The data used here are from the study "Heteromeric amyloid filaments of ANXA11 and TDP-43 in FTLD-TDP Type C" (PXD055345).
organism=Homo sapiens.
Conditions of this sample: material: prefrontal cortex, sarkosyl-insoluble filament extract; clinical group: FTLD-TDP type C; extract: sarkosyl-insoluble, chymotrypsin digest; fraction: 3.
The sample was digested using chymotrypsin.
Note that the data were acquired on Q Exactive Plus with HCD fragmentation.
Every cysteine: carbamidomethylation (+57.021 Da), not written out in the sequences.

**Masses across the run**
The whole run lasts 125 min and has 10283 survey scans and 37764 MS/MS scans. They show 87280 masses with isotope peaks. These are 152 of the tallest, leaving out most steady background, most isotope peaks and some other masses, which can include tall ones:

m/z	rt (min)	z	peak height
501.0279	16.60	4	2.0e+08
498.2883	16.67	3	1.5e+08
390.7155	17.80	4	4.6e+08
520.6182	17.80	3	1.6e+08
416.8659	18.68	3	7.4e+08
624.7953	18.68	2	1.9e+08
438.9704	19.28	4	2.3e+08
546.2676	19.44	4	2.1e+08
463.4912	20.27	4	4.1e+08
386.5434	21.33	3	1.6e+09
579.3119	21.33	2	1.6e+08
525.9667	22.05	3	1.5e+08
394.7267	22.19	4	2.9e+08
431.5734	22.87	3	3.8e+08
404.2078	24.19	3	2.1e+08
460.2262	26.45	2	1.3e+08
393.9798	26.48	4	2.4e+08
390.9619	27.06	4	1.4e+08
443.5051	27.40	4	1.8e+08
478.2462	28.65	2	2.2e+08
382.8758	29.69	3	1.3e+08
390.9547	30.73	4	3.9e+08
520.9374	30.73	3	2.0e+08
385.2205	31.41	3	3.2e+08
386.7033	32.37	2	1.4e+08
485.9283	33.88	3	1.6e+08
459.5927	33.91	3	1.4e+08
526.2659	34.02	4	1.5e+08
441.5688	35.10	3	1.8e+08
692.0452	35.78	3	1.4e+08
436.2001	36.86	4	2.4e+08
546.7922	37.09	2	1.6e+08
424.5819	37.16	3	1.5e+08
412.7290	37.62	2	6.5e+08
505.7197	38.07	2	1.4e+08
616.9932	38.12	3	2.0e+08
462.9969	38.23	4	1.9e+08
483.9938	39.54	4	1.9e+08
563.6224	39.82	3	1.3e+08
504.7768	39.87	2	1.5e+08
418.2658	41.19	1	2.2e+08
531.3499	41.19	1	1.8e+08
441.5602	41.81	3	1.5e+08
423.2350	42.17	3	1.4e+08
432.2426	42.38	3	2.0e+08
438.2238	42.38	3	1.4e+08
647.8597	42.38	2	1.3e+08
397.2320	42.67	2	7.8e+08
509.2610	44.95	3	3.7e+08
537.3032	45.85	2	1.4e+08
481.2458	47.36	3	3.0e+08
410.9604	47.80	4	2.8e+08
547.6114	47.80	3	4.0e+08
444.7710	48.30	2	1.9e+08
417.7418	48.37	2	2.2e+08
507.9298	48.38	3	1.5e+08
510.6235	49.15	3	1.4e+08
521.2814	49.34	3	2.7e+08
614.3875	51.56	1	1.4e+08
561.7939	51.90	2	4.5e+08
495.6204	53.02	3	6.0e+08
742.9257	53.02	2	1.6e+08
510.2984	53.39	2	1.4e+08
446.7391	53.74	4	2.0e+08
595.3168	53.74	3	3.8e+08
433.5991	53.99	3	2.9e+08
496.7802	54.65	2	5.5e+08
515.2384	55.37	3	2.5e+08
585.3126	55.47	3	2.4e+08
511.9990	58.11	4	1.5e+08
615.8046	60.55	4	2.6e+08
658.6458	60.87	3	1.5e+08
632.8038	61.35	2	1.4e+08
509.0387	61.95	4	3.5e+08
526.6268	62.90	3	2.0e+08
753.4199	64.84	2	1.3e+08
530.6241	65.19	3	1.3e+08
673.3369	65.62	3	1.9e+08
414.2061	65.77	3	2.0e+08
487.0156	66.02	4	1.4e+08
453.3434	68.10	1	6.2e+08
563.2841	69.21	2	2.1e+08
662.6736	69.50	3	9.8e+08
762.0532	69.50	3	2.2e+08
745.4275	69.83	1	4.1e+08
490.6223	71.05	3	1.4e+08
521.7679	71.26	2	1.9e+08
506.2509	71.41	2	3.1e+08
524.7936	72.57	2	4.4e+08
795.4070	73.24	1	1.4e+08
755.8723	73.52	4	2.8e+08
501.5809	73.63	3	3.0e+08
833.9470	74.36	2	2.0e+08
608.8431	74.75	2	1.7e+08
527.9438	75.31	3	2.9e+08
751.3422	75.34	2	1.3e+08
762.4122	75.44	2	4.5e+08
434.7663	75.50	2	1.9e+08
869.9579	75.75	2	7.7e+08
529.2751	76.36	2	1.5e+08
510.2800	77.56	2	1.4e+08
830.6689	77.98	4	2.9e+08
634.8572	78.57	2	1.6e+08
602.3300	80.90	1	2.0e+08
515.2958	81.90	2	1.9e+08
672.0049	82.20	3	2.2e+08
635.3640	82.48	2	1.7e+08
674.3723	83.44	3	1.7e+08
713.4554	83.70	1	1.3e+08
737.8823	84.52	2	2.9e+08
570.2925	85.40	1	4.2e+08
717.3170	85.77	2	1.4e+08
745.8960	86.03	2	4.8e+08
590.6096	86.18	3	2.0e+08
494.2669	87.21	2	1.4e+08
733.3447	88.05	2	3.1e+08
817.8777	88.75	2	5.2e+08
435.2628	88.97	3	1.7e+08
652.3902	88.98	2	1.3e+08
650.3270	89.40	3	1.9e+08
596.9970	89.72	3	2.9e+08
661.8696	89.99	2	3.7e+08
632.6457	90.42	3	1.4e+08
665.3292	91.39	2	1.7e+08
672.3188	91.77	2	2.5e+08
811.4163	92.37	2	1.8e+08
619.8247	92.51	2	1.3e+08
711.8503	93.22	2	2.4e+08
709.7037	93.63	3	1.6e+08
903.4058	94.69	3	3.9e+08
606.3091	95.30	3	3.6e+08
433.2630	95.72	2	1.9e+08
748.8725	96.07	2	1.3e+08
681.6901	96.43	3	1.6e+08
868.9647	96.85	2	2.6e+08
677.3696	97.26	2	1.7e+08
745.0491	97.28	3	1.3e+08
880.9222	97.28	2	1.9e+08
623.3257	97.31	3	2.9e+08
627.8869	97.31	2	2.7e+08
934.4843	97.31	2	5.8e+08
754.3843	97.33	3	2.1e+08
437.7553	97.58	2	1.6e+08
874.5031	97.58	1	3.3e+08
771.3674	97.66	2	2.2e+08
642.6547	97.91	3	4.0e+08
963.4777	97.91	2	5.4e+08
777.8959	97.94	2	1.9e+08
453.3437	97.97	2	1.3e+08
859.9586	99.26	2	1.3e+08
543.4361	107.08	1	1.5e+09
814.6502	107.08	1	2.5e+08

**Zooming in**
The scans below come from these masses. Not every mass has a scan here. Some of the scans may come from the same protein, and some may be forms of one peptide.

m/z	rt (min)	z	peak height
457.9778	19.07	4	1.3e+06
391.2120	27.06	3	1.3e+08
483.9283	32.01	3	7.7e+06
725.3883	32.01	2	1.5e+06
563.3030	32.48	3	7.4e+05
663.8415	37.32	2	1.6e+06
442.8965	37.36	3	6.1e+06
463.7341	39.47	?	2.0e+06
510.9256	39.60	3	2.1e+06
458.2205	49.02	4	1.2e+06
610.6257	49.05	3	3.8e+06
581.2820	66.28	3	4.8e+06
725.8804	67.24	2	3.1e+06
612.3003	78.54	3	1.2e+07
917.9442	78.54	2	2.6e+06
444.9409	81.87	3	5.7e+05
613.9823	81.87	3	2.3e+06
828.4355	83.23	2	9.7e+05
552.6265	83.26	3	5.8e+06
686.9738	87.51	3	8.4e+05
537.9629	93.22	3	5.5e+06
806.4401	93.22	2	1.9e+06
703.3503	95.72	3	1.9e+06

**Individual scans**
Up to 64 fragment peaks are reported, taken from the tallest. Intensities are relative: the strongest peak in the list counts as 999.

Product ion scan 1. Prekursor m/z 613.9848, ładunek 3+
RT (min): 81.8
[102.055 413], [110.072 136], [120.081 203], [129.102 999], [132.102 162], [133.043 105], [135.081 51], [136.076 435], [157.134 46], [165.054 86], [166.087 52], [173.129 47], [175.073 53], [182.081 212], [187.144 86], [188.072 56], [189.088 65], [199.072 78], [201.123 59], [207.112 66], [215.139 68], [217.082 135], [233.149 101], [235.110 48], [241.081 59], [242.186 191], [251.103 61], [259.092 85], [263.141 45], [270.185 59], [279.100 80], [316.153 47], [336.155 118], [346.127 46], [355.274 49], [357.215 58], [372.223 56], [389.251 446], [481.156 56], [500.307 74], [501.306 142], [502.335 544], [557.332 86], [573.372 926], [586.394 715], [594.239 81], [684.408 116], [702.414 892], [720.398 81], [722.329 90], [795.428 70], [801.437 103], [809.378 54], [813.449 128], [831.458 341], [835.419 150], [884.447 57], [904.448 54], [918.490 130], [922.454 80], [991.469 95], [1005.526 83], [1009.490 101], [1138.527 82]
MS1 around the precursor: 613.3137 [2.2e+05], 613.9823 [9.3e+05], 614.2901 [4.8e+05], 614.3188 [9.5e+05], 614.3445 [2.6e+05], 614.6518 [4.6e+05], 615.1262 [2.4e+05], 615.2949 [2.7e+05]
Explained peaks: 102.055 imm. E, 132.102 y(1), 136.076 imm. Y, 173.129 internal LS-CO, 175.073 internal SS, 189.088 internal SE-CO, 199.072 internal SE-H2O, 201.123 internal LS, 215.139 y(2)-H2O, 217.082 internal SE, 233.149 y(2), 241.081 internal EE-H2O, 242.186 b(2), 251.103 internal DY-CO, 259.092 internal EE, 279.100 internal DY, 346.127 internal SEE, 355.274 b(3), 372.223 y(3)-NH3, 389.251 y(3), 481.156 internal SDYD, 502.335 y(4), 557.332 b(5), 573.372 y(5), 684.408 y(6)-H2O, 702.414 y(6), 720.398 b(6), 813.449 y(7)-H2O, 831.458 y(7), 835.419 b(7), 904.448 b(8)-H2O, 918.490 y(8), 922.454 b(8), 991.469 b(9)-H2O, 1005.526 y(9), 1009.490 b(9), 1138.527 b(10)
Ranked matches:
1) IKLSDYDSSEEAIRTL (prob. 98%)
Source protein: Superkiller complex protein 3 (SKIC3, Q6PGP7)

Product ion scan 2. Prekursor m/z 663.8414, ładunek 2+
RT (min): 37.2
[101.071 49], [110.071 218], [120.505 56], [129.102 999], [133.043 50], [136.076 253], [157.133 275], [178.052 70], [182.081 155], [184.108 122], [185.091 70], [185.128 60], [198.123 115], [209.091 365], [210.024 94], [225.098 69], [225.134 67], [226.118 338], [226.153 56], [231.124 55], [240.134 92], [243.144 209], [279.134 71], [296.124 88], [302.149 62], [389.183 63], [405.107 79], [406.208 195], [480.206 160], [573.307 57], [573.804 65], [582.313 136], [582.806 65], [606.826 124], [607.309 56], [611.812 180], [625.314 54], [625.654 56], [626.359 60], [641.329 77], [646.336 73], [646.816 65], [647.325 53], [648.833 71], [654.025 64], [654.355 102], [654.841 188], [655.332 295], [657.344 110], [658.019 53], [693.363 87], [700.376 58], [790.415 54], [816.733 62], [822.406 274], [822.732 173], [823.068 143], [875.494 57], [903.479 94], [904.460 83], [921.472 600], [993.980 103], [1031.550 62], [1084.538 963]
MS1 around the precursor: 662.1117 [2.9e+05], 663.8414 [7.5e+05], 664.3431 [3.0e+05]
Explained peaks: 101.071 imm. Q, 136.076 imm. Y, 182.081 y(1), 225.134 b(2)-H2O, 226.118 b(2)-NH3, 243.144 b(2), 296.124 y(2), 389.183 b(3)-NH3, 406.208 b(3), 573.307 b(9)++, 573.804 b(9)++ M+1, 606.826 y(9)++, 654.841 prec-H2O++, 655.332 prec-NH3++, 693.363 y(5), 790.415 b(6), 822.406 y(6), 903.479 y(7)-H2O, 904.460 y(7)-NH3, 921.472 y(7), 1031.550 b(8), 1084.538 y(8)
Ranked matches:
1) NKYVERIQNY (prob. 99%)
Source protein: Superkiller complex protein 3 (SKIC3, Q6PGP7)

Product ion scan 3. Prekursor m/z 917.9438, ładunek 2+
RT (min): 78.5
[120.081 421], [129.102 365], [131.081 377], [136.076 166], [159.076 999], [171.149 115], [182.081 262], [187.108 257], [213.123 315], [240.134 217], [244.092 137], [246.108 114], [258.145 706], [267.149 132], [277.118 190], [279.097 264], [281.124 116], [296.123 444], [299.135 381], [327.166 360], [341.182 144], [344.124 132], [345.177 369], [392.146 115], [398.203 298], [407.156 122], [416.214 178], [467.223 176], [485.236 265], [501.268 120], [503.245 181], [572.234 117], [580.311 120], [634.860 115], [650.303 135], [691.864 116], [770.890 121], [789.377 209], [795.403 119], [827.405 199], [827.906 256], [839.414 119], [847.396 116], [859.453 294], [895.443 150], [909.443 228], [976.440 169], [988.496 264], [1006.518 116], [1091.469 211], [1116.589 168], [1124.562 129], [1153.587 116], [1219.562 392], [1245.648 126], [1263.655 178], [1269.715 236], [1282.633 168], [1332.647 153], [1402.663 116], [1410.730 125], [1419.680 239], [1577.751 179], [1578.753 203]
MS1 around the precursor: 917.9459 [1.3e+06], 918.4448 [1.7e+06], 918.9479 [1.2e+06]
Explained peaks: 120.081 imm. F, 131.081 a(2), 136.076 imm. Y, 159.076 b(2), 182.081 y(1), 187.108 internal VS, 240.134 b(3)-H2O, 244.092 internal EN, 246.108 internal SAS, 258.145 b(3), 277.118 internal FE, 279.097 y(2)-NH3, 296.123 y(2), 327.166 b(4)-H2O, 345.177 b(4), 398.203 b(5)-H2O, 407.156 y(3)-H2O, 416.214 b(5), 485.236 b(6)-H2O, 501.268 internal KDEK, 503.245 b(6), 572.234 y(4), 789.377 y(13)++, 827.405 b(15)++, 827.906 b(15)++ M+1, 847.396 y(6), 859.453 b(9), 976.440 y(7), 988.496 b(10), 1091.469 y(8), 1116.589 b(11), 1219.562 y(9), 1245.648 b(12)-H2O, 1263.655 b(12), 1332.647 y(10), 1402.663 y(11)-NH3, 1410.730 b(13), 1419.680 y(11), 1577.751 y(13), 1578.753 y(13) M+1
Ranked matches:
1) SAVSASIKDEKFFENY (prob. 99%)
Source protein: Superkiller complex protein 3 (SKIC3, Q6PGP7)

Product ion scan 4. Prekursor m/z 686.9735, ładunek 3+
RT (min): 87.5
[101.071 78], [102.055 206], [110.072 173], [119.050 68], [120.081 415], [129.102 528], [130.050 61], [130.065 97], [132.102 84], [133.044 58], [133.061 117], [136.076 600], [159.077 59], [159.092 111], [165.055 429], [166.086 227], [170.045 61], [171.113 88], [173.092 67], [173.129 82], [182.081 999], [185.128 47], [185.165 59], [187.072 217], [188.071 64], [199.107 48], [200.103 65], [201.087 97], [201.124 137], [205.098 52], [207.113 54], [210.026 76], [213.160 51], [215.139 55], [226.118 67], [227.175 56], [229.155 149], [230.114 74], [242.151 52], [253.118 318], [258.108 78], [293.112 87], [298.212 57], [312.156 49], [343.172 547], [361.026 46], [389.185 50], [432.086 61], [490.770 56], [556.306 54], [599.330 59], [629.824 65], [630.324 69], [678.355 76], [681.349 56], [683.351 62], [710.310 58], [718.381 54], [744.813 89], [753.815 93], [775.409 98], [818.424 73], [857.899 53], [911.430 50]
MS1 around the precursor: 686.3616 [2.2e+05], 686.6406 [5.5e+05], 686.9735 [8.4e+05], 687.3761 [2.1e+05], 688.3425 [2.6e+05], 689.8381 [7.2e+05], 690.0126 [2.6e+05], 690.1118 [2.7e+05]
Explained peaks: 102.055 imm. E, 120.081 imm. F, 133.044 imm. C(cam), 136.076 imm. Y, 159.092 imm. W, 182.081 y(1), 253.118 y(2), 258.108 internal GEA, 343.172 b(3), 683.351 b(6), 710.310 b(11)++, 744.813 b(12)-H2O++
Ranked matches:
1) RADPKDFNCWESLGEAY as its M+1 isotope (prob. 90%)
Source protein: Superkiller complex protein 3 (SKIC3, Q6PGP7)

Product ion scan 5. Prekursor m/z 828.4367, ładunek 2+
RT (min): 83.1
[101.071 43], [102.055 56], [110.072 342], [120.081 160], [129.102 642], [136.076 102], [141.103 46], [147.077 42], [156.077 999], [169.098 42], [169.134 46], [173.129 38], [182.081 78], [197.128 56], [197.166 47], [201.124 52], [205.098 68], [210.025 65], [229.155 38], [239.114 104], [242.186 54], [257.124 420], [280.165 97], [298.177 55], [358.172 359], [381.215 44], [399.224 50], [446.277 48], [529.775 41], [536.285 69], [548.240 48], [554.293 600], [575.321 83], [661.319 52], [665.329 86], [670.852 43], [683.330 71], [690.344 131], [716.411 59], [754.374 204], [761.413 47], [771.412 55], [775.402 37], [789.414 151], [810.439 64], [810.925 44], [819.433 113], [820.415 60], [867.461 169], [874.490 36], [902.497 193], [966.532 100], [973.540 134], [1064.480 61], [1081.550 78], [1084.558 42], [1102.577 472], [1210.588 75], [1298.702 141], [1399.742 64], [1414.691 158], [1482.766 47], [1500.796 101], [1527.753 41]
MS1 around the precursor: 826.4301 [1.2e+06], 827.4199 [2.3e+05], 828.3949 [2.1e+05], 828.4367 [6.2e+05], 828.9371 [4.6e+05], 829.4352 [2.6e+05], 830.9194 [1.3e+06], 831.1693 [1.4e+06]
Explained peaks: 102.055 imm. E, 110.072 imm. H, 120.081 imm. F, 156.077 y(1), 169.134 internal PV-CO, 173.129 internal VT-CO, 197.128 internal PV, 201.124 internal VT, 205.098 internal GF, 239.114 y(2)-H2O, 242.186 b(2), 257.124 y(2), 280.165 internal PVT-H2O, 298.177 internal PVT, 358.172 y(3), 399.224 internal DVIA, 446.277 b(4), 536.285 y(5)-H2O, 554.293 y(5), 575.321 b(5), 665.329 y(6)-H2O, 683.330 y(6), 690.344 b(6), 754.374 y(7), 771.412 b(7)-H2O, 789.414 b(7), 819.433 prec-H2O++, 867.461 y(8), 902.497 b(8), 966.532 y(9), 973.540 b(9), 1081.550 y(10), 1084.558 b(10)-H2O, 1102.577 b(10), 1210.588 y(11), 1298.702 b(12), 1399.742 b(13), 1414.691 y(13), 1482.766 b(14)-H2O, 1500.796 b(14), 1527.753 y(14)
Ranked matches:
1) KLGFEDVIAEPVTTH (prob. 99%)
Source protein: Caveolin-2 (CAV2, P51636)

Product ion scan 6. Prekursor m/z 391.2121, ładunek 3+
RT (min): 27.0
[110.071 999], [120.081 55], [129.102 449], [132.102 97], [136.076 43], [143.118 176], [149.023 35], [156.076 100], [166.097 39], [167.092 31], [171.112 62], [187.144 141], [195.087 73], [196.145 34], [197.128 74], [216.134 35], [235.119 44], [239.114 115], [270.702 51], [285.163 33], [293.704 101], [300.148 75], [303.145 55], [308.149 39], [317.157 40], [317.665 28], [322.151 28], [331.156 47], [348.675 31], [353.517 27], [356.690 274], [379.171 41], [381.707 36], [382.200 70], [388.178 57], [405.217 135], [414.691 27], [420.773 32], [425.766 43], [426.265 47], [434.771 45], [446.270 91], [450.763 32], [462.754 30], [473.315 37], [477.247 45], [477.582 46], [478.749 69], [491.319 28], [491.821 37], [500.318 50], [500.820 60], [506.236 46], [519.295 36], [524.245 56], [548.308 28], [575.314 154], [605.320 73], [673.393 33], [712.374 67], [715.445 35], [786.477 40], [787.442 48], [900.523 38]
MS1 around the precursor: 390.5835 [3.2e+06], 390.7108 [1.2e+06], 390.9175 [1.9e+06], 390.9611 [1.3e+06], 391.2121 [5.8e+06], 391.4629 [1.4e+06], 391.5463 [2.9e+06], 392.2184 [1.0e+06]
Explained peaks: 110.071 imm. H, 120.081 imm. F, 132.102 y(1), 216.134 b(2), 356.690 y(6)++, 405.217 y(7)++, 446.270 y(4), 478.749 y(8)++, 575.314 y(5), 712.374 y(6)
Ranked matches:
1) SKFPHESARL (prob. 99%)
Source protein: Superkiller complex protein 3 (SKIC3, Q6PGP7)

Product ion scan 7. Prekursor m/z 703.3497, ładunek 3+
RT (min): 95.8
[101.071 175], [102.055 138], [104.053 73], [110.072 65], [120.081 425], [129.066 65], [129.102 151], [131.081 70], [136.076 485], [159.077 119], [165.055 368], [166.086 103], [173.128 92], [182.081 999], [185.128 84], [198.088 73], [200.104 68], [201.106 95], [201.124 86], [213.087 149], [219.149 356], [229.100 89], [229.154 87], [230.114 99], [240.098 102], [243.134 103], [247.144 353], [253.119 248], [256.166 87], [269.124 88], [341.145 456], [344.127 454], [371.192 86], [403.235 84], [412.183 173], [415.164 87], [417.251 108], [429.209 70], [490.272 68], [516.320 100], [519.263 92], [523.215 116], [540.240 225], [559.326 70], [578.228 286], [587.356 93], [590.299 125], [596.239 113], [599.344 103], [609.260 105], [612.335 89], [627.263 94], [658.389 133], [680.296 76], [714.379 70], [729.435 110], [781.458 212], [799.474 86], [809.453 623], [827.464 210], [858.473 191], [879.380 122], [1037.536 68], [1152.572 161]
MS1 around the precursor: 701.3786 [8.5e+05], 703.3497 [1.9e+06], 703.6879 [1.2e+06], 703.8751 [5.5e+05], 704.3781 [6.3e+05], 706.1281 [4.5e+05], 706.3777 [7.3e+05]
Explained peaks: 101.071 imm. Q, 102.055 imm. E, 120.081 imm. F, 136.076 imm. Y, 182.081 y(1), 219.149 a(2), 247.144 b(2), 253.119 y(2), 341.145 internal QPD, 371.192 internal LEQ, 412.183 internal PDQA, 417.251 b(4), 516.320 b(5), 540.240 internal PDQAQ, 587.356 b(6), 658.389 b(7), 729.435 b(8), 858.473 b(9), 879.380 y(8)
Ranked matches:
1) VFIGVAAAELEQPDQAQSAY as its M+1 isotope (prob. 99%)
Source protein: Superkiller complex protein 3 (SKIC3, Q6PGP7)

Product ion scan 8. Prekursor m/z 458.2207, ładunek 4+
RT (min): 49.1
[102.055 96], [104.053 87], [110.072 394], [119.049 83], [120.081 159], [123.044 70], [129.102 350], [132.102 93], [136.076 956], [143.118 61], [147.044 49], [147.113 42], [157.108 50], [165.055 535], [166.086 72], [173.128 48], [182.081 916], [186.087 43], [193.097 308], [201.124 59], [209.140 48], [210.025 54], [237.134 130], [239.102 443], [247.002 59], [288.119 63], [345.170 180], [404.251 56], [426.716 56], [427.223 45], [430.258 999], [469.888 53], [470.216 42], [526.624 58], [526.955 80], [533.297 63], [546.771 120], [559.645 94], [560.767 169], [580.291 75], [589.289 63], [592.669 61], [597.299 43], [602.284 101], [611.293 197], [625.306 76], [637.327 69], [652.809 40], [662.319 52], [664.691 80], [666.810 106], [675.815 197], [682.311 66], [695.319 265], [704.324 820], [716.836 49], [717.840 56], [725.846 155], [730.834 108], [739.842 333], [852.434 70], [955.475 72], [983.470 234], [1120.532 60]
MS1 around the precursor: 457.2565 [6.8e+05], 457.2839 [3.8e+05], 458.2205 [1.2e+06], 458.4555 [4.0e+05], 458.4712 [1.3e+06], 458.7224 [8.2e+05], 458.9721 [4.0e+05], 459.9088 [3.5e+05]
Explained peaks: 102.055 imm. E, 104.053 imm. M, 110.072 imm. H, 136.076 imm. Y, 182.081 y(1), 239.102 y(2), 288.119 internal TEG, 426.716 b(7)++, 469.888 b(12)+++, 560.767 b(9)++, 602.284 b(10)-H2O++, 611.293 b(10)++, 625.306 b(5), 666.810 b(11)-H2O++, 675.815 b(11)++, 695.319 b(12)-H2O++, 704.324 b(12)++, 730.834 b(13)-H2O++, 739.842 b(13)++, 852.434 b(7), 955.475 a(8), 983.470 b(8), 1120.532 b(9)
Ranked matches:
1) RHTTELNMHTEGALGY (prob. 99%)
Source protein: Superkiller complex protein 3 (SKIC3, Q6PGP7)

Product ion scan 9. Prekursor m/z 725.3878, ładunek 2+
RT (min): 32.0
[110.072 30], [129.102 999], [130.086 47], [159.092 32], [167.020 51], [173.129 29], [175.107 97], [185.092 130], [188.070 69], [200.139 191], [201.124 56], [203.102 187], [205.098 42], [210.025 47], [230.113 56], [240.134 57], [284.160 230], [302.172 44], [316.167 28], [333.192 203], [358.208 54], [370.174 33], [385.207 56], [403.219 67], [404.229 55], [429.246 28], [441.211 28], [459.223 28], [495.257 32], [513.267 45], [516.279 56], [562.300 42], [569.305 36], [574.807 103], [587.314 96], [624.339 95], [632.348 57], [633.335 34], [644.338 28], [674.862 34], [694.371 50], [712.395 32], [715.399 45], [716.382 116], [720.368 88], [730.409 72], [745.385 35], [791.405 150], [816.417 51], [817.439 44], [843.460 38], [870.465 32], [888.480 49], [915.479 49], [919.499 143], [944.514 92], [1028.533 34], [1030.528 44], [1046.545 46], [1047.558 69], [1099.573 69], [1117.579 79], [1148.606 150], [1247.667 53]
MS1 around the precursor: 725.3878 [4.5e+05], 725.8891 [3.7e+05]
Explained peaks: 159.092 imm. W, 173.129 internal TV-CO, 175.107 a(2), 185.092 b(2)-H2O, 200.139 internal KA, 201.124 internal TV, 203.102 b(2), 205.098 y(1), 230.113 internal TQ, 284.160 b(3)-H2O, 302.172 b(3), 316.167 y(2)-NH3, 333.192 y(2), 358.208 internal TQK, 385.207 b(4)-H2O, 403.219 b(4), 404.229 y(3), 429.246 internal TQKA, 513.267 b(5)-H2O, 562.300 y(5), 574.807 y(11)++, 624.339 y(12)++, 633.335 y(6), 674.862 y(13)++, 712.395 b(7)-H2O, 716.382 prec-H2O++, 720.368 y(7), 730.409 b(7), 791.405 y(8), 817.439 b(8), 870.465 b(9)-H2O, 888.480 b(9), 919.499 y(9), 1028.533 b(11)-H2O, 1030.528 y(10)-NH3, 1046.545 b(11), 1047.558 y(10), 1099.573 b(12)-H2O, 1117.579 b(12), 1148.606 y(11), 1247.667 y(12)
Ranked matches:
1) TTVTQKASAGTAKW (prob. 99%)
Source protein: Superkiller complex protein 3 (SKIC3, Q6PGP7)

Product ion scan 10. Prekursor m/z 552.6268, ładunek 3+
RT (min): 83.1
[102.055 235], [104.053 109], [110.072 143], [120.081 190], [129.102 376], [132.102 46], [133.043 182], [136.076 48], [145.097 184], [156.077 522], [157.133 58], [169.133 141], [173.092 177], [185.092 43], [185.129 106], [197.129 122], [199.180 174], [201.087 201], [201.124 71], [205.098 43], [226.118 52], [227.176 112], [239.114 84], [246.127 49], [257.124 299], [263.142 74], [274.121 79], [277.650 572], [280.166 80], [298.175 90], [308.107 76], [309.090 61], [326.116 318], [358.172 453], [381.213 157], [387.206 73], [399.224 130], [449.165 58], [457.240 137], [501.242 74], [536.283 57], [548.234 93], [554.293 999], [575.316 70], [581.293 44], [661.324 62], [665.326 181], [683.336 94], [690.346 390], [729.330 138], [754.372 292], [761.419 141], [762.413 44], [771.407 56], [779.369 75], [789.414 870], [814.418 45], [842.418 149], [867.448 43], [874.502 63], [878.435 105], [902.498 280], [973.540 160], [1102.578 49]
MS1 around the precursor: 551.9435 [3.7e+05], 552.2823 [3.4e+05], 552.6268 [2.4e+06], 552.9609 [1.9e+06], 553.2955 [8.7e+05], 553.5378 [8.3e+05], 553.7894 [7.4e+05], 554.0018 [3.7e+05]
Same neutral mass as scan 5, in a different charge state and at about the same time. Recurring here: scan 5's b(9), b(10), y(1), y(2), y(3), y(5), y(6) and y(7).
Explained peaks: 102.055 imm. E, 110.072 imm. H, 120.081 imm. F, 156.077 y(1), 157.133 internal IA-CO, 169.133 internal PV-CO, 173.092 internal AE-CO, 185.129 internal IA, 197.129 internal PV, 201.087 internal AE, 201.124 internal VT, 205.098 internal GF, 239.114 y(2)-H2O, 257.124 y(2), 277.650 y(5)++, 280.166 internal PVT-H2O, 298.175 internal PVT, 358.172 y(3), 399.224 internal DVIA, 449.165 internal GFED, 457.240 y(4), 536.283 y(5)-H2O, 554.293 y(5), 575.316 b(5), 665.326 y(6)-H2O, 683.336 y(6), 690.346 b(6), 754.372 y(7), 761.419 a(7), 771.407 b(7)-H2O, 789.414 b(7), 874.502 a(8), 902.498 b(8), 973.540 b(9), 1102.578 b(10)
Ranked matches:
1) KLGFEDVIAEPVTTH (prob. 99%)
Source protein: Caveolin-2 (CAV2, P51636)

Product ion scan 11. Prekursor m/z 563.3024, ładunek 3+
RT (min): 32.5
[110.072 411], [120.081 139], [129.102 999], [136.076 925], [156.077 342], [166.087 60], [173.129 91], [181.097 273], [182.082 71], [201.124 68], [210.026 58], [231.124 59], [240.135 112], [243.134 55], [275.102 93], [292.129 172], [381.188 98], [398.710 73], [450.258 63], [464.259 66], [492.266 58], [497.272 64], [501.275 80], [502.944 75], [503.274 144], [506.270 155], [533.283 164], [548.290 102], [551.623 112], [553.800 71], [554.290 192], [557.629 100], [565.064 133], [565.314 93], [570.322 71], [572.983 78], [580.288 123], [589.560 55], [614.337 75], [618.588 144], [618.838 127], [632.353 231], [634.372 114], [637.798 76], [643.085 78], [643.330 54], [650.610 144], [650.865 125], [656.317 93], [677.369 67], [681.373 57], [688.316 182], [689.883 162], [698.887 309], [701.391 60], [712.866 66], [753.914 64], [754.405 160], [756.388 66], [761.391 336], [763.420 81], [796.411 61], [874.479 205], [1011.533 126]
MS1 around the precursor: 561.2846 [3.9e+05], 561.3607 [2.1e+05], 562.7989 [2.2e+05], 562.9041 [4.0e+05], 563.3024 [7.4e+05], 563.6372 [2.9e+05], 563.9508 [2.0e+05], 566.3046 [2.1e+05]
Explained peaks: 110.072 imm. H, 136.076 imm. Y, 243.134 internal LE, 275.102 b(2)-NH3, 292.129 b(2), 398.710 b(6)-H2O++, 464.259 b(7)++, 497.272 y(8)-H2O++, 506.270 y(8)++, 533.283 y(4), 557.629 prec-NH3+++, 570.322 y(9)++, 614.337 y(5)-H2O, 632.353 y(5), 634.372 y(10)++, 677.369 b(5), 689.883 y(11)-H2O++, 698.887 y(11)++, 753.914 y(12)-H2O++, 754.405 y(12)-NH3++, 761.391 y(6), 796.411 b(6)-H2O, 874.479 y(7), 1011.533 y(8)
Ranked matches:
1) YQEKKHLEVARTW (prob. 99%)
Source protein: Superkiller complex protein 3 (SKIC3, Q6PGP7)

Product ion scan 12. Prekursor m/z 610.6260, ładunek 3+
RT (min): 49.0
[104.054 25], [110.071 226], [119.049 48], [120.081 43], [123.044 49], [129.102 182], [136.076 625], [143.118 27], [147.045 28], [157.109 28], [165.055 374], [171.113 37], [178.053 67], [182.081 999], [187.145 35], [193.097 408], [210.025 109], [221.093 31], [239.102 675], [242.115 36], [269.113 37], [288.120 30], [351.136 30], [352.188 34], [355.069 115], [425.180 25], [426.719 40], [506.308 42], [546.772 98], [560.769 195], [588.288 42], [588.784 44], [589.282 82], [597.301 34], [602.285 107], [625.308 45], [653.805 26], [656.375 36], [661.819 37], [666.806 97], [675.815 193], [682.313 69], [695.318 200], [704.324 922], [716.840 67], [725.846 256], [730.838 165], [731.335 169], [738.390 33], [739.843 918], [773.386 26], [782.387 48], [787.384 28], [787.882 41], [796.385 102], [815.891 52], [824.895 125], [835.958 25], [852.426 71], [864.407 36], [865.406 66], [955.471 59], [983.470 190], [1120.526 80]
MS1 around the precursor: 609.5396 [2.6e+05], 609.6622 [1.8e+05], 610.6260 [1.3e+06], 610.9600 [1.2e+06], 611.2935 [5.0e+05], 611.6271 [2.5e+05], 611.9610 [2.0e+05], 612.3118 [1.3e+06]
Same neutral mass as scan 8, in a different charge state and at about the same time. Shared peaks include scan 8's b(8), b(9), b(9)++, b(11)++, b(12)++, b(13)++, y(1) and y(2).
Explained peaks: 104.054 imm. M, 110.071 imm. H, 136.076 imm. Y, 143.118 internal LG-CO, 171.113 internal LG, 182.081 y(1), 221.093 y(2)-H2O, 239.102 y(2), 288.120 internal TEG, 352.188 y(3), 425.180 internal HTEG, 426.719 b(7)++, 560.769 b(9)++, 602.285 b(10)-H2O++, 625.308 b(5), 666.806 b(11)-H2O++, 675.815 b(11)++, 695.318 b(12)-H2O++, 704.324 b(12)++, 730.838 b(13)-H2O++, 731.335 b(13)-NH3++, 738.390 b(6), 739.843 b(13)++, 787.384 b(14)-H2O++, 787.882 b(14)-H2O++ M+1, 796.385 b(14)++, 815.891 b(15)-H2O++, 824.895 b(15)++, 852.426 b(7), 955.471 a(8), 983.470 b(8), 1120.526 b(9)
Ranked matches:
1) RHTTELNMHTEGALGY (prob. 99%)
Source protein: Superkiller complex protein 3 (SKIC3, Q6PGP7)

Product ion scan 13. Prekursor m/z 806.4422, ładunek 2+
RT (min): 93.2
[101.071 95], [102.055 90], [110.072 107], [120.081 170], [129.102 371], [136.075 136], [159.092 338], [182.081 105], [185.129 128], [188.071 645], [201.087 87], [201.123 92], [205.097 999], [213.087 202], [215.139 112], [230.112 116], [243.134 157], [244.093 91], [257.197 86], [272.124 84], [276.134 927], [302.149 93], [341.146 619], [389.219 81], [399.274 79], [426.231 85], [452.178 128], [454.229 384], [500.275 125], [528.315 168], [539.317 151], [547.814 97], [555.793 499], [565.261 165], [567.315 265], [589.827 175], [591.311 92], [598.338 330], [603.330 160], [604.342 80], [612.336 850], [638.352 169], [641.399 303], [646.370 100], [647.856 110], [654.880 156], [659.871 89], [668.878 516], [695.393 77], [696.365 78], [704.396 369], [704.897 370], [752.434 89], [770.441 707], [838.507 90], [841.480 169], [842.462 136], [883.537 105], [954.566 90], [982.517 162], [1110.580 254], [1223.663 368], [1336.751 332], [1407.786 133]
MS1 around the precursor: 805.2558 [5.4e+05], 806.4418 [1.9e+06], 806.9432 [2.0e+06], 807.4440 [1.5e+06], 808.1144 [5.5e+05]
Explained peaks: 101.071 imm. Q, 102.055 imm. E, 159.092 imm. W, 185.129 internal LA, 201.087 internal AE, 205.097 y(1), 213.087 internal PD, 215.139 internal EL-CO, 243.134 internal EL, 244.093 internal DQ, 257.197 b(2), 272.124 internal AAE, 276.134 y(2), 341.146 internal PDQ, 389.219 y(3), 399.274 b(4), 454.229 internal PDQL, 528.315 b(5), 555.793 b(10)++, 567.315 internal PDQLL, 603.330 b(11)-H2O++, 612.336 b(11)++, 638.352 internal PDQLLA, 641.399 b(6), 659.871 b(12)-H2O++, 668.878 b(12)++, 695.393 b(13)-H2O++, 704.396 b(13)++, 704.897 b(13)++ M+1, 752.434 b(7)-H2O, 770.441 b(7), 982.517 b(9), 1110.580 b(10), 1223.663 b(11), 1336.751 b(12), 1407.786 b(13)
Ranked matches:
1) KKAAELEPDQLLAW (prob. 99%)
Source protein: Superkiller complex protein 3 (SKIC3, Q6PGP7)

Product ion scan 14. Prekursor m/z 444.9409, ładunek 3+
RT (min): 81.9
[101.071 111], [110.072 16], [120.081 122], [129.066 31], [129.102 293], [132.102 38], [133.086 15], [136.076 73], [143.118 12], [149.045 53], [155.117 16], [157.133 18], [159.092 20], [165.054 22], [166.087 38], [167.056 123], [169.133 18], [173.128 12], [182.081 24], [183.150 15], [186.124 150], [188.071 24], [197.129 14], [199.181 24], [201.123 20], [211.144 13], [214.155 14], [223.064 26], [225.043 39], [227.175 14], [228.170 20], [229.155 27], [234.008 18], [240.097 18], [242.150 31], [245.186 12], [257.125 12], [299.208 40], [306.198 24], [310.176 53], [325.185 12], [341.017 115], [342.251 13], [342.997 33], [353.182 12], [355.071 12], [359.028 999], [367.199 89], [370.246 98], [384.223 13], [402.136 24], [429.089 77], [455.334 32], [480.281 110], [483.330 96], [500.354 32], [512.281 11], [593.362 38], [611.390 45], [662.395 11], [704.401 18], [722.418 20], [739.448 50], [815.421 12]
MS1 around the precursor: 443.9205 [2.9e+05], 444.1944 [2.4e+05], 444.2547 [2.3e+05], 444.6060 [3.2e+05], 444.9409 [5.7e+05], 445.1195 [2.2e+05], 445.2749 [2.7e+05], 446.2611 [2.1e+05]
Explained peaks: 101.071 imm. Q, 136.076 imm. Y, 182.081 y(1), 211.144 b(2)-NH3, 228.170 b(2), 242.150 internal VAA, 299.208 b(3), 306.198 b(6)++, 310.176 y(2), 342.251 a(4), 367.199 y(3), 370.246 b(4), 384.223 internal AAIQ, 455.334 a(5), 480.281 y(4), 483.330 b(5), 593.362 y(5), 611.390 b(6), 704.401 y(6)-NH3, 722.418 b(7)-NH3, 739.448 b(7)
Ranked matches:
1) KVAAIQQILGKY as its M+1 isotope (prob. 99%)
Source protein: Superkiller complex protein 3 (SKIC3, Q6PGP7)

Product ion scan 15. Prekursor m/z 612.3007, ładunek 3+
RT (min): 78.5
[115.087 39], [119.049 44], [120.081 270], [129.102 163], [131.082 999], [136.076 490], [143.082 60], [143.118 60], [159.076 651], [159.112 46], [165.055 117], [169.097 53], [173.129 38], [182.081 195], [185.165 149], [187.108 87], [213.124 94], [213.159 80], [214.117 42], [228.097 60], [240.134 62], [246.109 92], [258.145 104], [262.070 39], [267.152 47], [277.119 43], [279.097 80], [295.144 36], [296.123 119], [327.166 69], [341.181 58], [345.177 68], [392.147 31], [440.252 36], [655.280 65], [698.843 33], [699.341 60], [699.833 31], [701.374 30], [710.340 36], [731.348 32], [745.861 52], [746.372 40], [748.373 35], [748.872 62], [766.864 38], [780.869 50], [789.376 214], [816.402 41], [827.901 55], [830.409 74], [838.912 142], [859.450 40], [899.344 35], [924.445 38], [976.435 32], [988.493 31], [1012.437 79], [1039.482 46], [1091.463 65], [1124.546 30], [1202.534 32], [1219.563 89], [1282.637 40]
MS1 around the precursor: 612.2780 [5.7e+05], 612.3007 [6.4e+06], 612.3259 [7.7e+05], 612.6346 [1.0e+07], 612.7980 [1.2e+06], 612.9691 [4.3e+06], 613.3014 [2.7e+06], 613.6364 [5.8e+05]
Same neutral mass as scan 3, in a different charge state and at about the same time. Recurring here: that scan's b(9), b(10), y(1), y(2), y(7), y(8), y(9) and y(13)++.
Explained peaks: 120.081 imm. F, 131.082 a(2), 136.076 imm. Y, 159.076 b(2), 159.112 internal VS-CO, 169.097 internal VS-H2O, 182.081 y(1), 187.108 internal VS, 228.097 internal SAS-H2O, 240.134 b(3)-H2O, 246.109 internal SAS, 258.145 b(3), 277.119 internal FE, 279.097 y(2)-NH3, 295.144 internal FF, 296.123 y(2), 327.166 b(4)-H2O, 345.177 b(4), 710.340 y(11)++, 745.861 y(12)++, 780.869 y(13)-NH3++, 789.376 y(13)++, 838.912 y(14)++, 859.450 b(9), 976.435 y(7), 988.493 b(10), 1091.463 y(8), 1202.534 y(9)-NH3, 1219.563 y(9)
Ranked matches:
1) SAVSASIKDEKFFENY (prob. 99%)
Source protein: Superkiller complex protein 3 (SKIC3, Q6PGP7)

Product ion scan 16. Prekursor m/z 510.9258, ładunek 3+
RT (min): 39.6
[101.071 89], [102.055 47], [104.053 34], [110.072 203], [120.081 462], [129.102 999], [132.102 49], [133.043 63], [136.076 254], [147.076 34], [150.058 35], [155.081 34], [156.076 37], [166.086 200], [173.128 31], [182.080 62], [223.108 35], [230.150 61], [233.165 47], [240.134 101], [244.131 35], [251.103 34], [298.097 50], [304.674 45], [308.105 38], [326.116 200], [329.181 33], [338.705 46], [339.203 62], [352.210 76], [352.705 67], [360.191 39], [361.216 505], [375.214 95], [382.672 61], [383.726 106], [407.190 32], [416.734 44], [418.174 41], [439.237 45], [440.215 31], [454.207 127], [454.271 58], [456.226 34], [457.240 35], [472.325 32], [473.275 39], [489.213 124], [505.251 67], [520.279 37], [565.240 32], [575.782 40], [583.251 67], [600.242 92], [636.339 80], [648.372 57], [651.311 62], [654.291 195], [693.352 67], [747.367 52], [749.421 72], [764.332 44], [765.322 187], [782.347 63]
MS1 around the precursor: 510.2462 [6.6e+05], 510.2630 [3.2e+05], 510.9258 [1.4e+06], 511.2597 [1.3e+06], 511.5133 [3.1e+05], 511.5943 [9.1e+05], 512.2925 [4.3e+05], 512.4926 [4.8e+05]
Explained peaks: 101.071 imm. Q, 102.055 imm. E, 120.081 imm. F, 133.043 imm. C(cam), 136.076 imm. Y, 166.086 y(1), 230.150 b(2), 308.105 y(2)-H2O, 326.116 y(2), 329.181 internal AEK, 375.214 b(6)++, 382.672 y(6)-H2O++, 407.190 internal KDY, 418.174 internal EKC, 439.237 b(7)++, 454.207 y(3), 457.240 internal QAEK, 473.275 b(4), 489.213 internal AEKC, 505.251 prec-NH3+++, 520.279 internal KDYL, 565.240 y(4)-H2O, 583.251 y(4), 636.339 b(5), 651.311 y(10)++, 654.291 y(5), 749.421 b(6), 764.332 y(6)-H2O, 765.322 y(6)-NH3, 782.347 y(6)
Ranked matches:
1) TKKDYLQAEKCF (prob. 99%)
Source protein: Superkiller complex protein 3 (SKIC3, Q6PGP7)

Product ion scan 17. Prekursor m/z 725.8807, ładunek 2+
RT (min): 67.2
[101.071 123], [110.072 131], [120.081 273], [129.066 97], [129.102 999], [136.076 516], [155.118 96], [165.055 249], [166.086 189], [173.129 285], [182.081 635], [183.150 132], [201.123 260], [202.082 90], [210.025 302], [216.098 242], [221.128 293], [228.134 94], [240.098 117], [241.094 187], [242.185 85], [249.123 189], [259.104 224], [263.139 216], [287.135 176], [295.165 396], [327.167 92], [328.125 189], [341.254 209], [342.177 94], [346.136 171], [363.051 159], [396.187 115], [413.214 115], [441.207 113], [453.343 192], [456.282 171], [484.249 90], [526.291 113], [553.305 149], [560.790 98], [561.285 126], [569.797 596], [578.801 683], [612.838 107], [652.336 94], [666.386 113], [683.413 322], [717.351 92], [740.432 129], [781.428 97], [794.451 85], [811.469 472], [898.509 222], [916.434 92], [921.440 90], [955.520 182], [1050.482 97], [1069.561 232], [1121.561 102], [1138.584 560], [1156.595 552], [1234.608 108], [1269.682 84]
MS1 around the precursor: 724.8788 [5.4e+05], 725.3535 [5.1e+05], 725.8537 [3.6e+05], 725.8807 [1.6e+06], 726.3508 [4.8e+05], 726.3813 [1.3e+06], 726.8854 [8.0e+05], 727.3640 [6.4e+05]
Explained peaks: 101.071 internal GA-CO, 129.066 internal GA, 136.076 imm. Y, 173.129 internal SL-CO, 182.081 y(1), 201.123 internal SL, 202.082 internal NS, 216.098 internal GAS, 228.134 internal NL, 241.094 internal SGN-H2O, 242.185 b(2), 259.104 internal SGN, 295.165 y(2), 341.254 b(3), 346.136 internal SGNS, 456.282 b(4), 569.797 b(12)-H2O++, 578.801 b(12)++, 666.386 b(6)-NH3, 683.413 b(6), 740.432 b(7), 811.469 b(8), 955.520 b(10), 1069.561 b(11), 1138.584 b(12)-H2O, 1156.595 b(12), 1269.682 b(13)
Ranked matches:
1) KIVDNLGASGNSLY (prob. 99%)
Source protein: Superkiller complex protein 3 (SKIC3, Q6PGP7)

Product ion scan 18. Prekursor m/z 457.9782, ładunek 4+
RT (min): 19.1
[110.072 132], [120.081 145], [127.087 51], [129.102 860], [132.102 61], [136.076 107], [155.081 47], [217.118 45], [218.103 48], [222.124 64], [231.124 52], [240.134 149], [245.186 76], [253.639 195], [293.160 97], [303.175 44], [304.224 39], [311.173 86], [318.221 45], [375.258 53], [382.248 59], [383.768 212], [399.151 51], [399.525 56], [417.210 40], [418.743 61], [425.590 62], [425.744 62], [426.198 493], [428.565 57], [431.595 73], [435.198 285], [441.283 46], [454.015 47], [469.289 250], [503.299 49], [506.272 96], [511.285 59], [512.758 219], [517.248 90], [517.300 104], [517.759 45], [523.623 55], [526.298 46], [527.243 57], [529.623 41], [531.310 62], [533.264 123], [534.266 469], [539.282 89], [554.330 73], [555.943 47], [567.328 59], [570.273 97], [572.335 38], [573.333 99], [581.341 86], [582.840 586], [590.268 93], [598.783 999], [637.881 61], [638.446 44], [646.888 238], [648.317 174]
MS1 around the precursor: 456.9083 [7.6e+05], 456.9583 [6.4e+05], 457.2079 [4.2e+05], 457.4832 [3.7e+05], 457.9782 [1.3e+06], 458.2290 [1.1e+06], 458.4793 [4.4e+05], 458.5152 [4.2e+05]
Explained peaks: 136.076 imm. Y, 218.103 b(3)++, 399.525 y(10)+++, 417.210 y(14)++++, 435.198 b(3), 506.272 a(4), 512.758 y(8)++, 534.266 b(4), 555.943 y(14)+++, 570.273 y(9)++, 590.268 y(10)-NH3++, 598.783 y(10)++, 648.317 y(11)++
Ranked matches:
1) YRDVVGDKNRARGCY (prob. 90%)
Source protein: Superkiller complex protein 3 (SKIC3, Q6PGP7)

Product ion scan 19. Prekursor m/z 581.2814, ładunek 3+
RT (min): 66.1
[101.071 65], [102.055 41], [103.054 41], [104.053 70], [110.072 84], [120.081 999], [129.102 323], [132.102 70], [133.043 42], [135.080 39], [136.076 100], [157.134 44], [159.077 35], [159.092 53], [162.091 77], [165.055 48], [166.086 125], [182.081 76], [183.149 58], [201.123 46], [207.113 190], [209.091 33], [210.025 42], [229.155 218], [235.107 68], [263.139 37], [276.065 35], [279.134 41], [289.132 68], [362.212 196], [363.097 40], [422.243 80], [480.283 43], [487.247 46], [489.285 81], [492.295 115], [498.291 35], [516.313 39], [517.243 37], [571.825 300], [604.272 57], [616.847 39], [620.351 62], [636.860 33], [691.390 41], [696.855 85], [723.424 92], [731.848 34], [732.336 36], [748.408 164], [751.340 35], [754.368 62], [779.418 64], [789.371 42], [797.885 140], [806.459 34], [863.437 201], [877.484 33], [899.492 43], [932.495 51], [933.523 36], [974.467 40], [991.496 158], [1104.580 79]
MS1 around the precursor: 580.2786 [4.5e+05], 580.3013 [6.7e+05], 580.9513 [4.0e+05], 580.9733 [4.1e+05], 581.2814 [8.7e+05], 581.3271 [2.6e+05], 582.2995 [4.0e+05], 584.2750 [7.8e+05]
Explained peaks: no ion series assigned
Ranked matches: unidentified

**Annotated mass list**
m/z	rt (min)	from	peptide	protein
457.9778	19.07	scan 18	YRDVVGDKNRARGCY	SKIC3
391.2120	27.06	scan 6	SKFPHESARL	SKIC3
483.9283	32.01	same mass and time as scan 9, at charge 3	TTVTQKASAGTAKW	SKIC3
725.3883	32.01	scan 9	TTVTQKASAGTAKW	SKIC3
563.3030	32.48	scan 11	YQEKKHLEVARTW	SKIC3
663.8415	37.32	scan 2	NKYVERIQNY	SKIC3
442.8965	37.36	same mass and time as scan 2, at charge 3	NKYVERIQNY	SKIC3
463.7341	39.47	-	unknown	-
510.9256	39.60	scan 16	TKKDYLQAEKCF	SKIC3
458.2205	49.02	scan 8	RHTTELNMHTEGALGY	SKIC3
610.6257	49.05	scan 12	RHTTELNMHTEGALGY	SKIC3
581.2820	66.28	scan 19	unknown	-
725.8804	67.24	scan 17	KIVDNLGASGNSLY	SKIC3
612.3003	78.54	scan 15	SAVSASIKDEKFFENY	SKIC3
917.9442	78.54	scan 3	SAVSASIKDEKFFENY	SKIC3
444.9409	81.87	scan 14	KVAAIQQILGKY as its M+1 isotope	SKIC3
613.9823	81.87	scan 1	IKLSDYDSSEEAIRTL	SKIC3
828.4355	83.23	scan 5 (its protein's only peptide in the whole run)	KLGFEDVIAEPVTTH	CAV2 (rests on one peptide)
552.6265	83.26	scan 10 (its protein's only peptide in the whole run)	KLGFEDVIAEPVTTH	CAV2 (rests on one peptide)
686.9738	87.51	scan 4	RADPKDFNCWESLGEAY as its M+1 isotope	SKIC3
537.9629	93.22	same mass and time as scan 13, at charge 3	KKAAELEPDQLLAW	SKIC3
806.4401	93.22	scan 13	KKAAELEPDQLLAW	SKIC3
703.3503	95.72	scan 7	VFIGVAAAELEQPDQAQSAY as its M+1 isotope	SKIC3

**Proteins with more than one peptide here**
- Scans 1, 2, 3, 4, 6, 7, 8, 9, 11, 12, 13, 14, 15, 16, 17 and 18: 14 peptides of Superkiller complex protein 3 (SKIC3, Q6PGP7). These scans cover residues 44-77, 127-139, 213-222, 334-347, 361-376, 432-443, 503-517, 552-565, 592-608, 637-648, 918-933, 970-979 and 1305-1320 of its 1564 residues.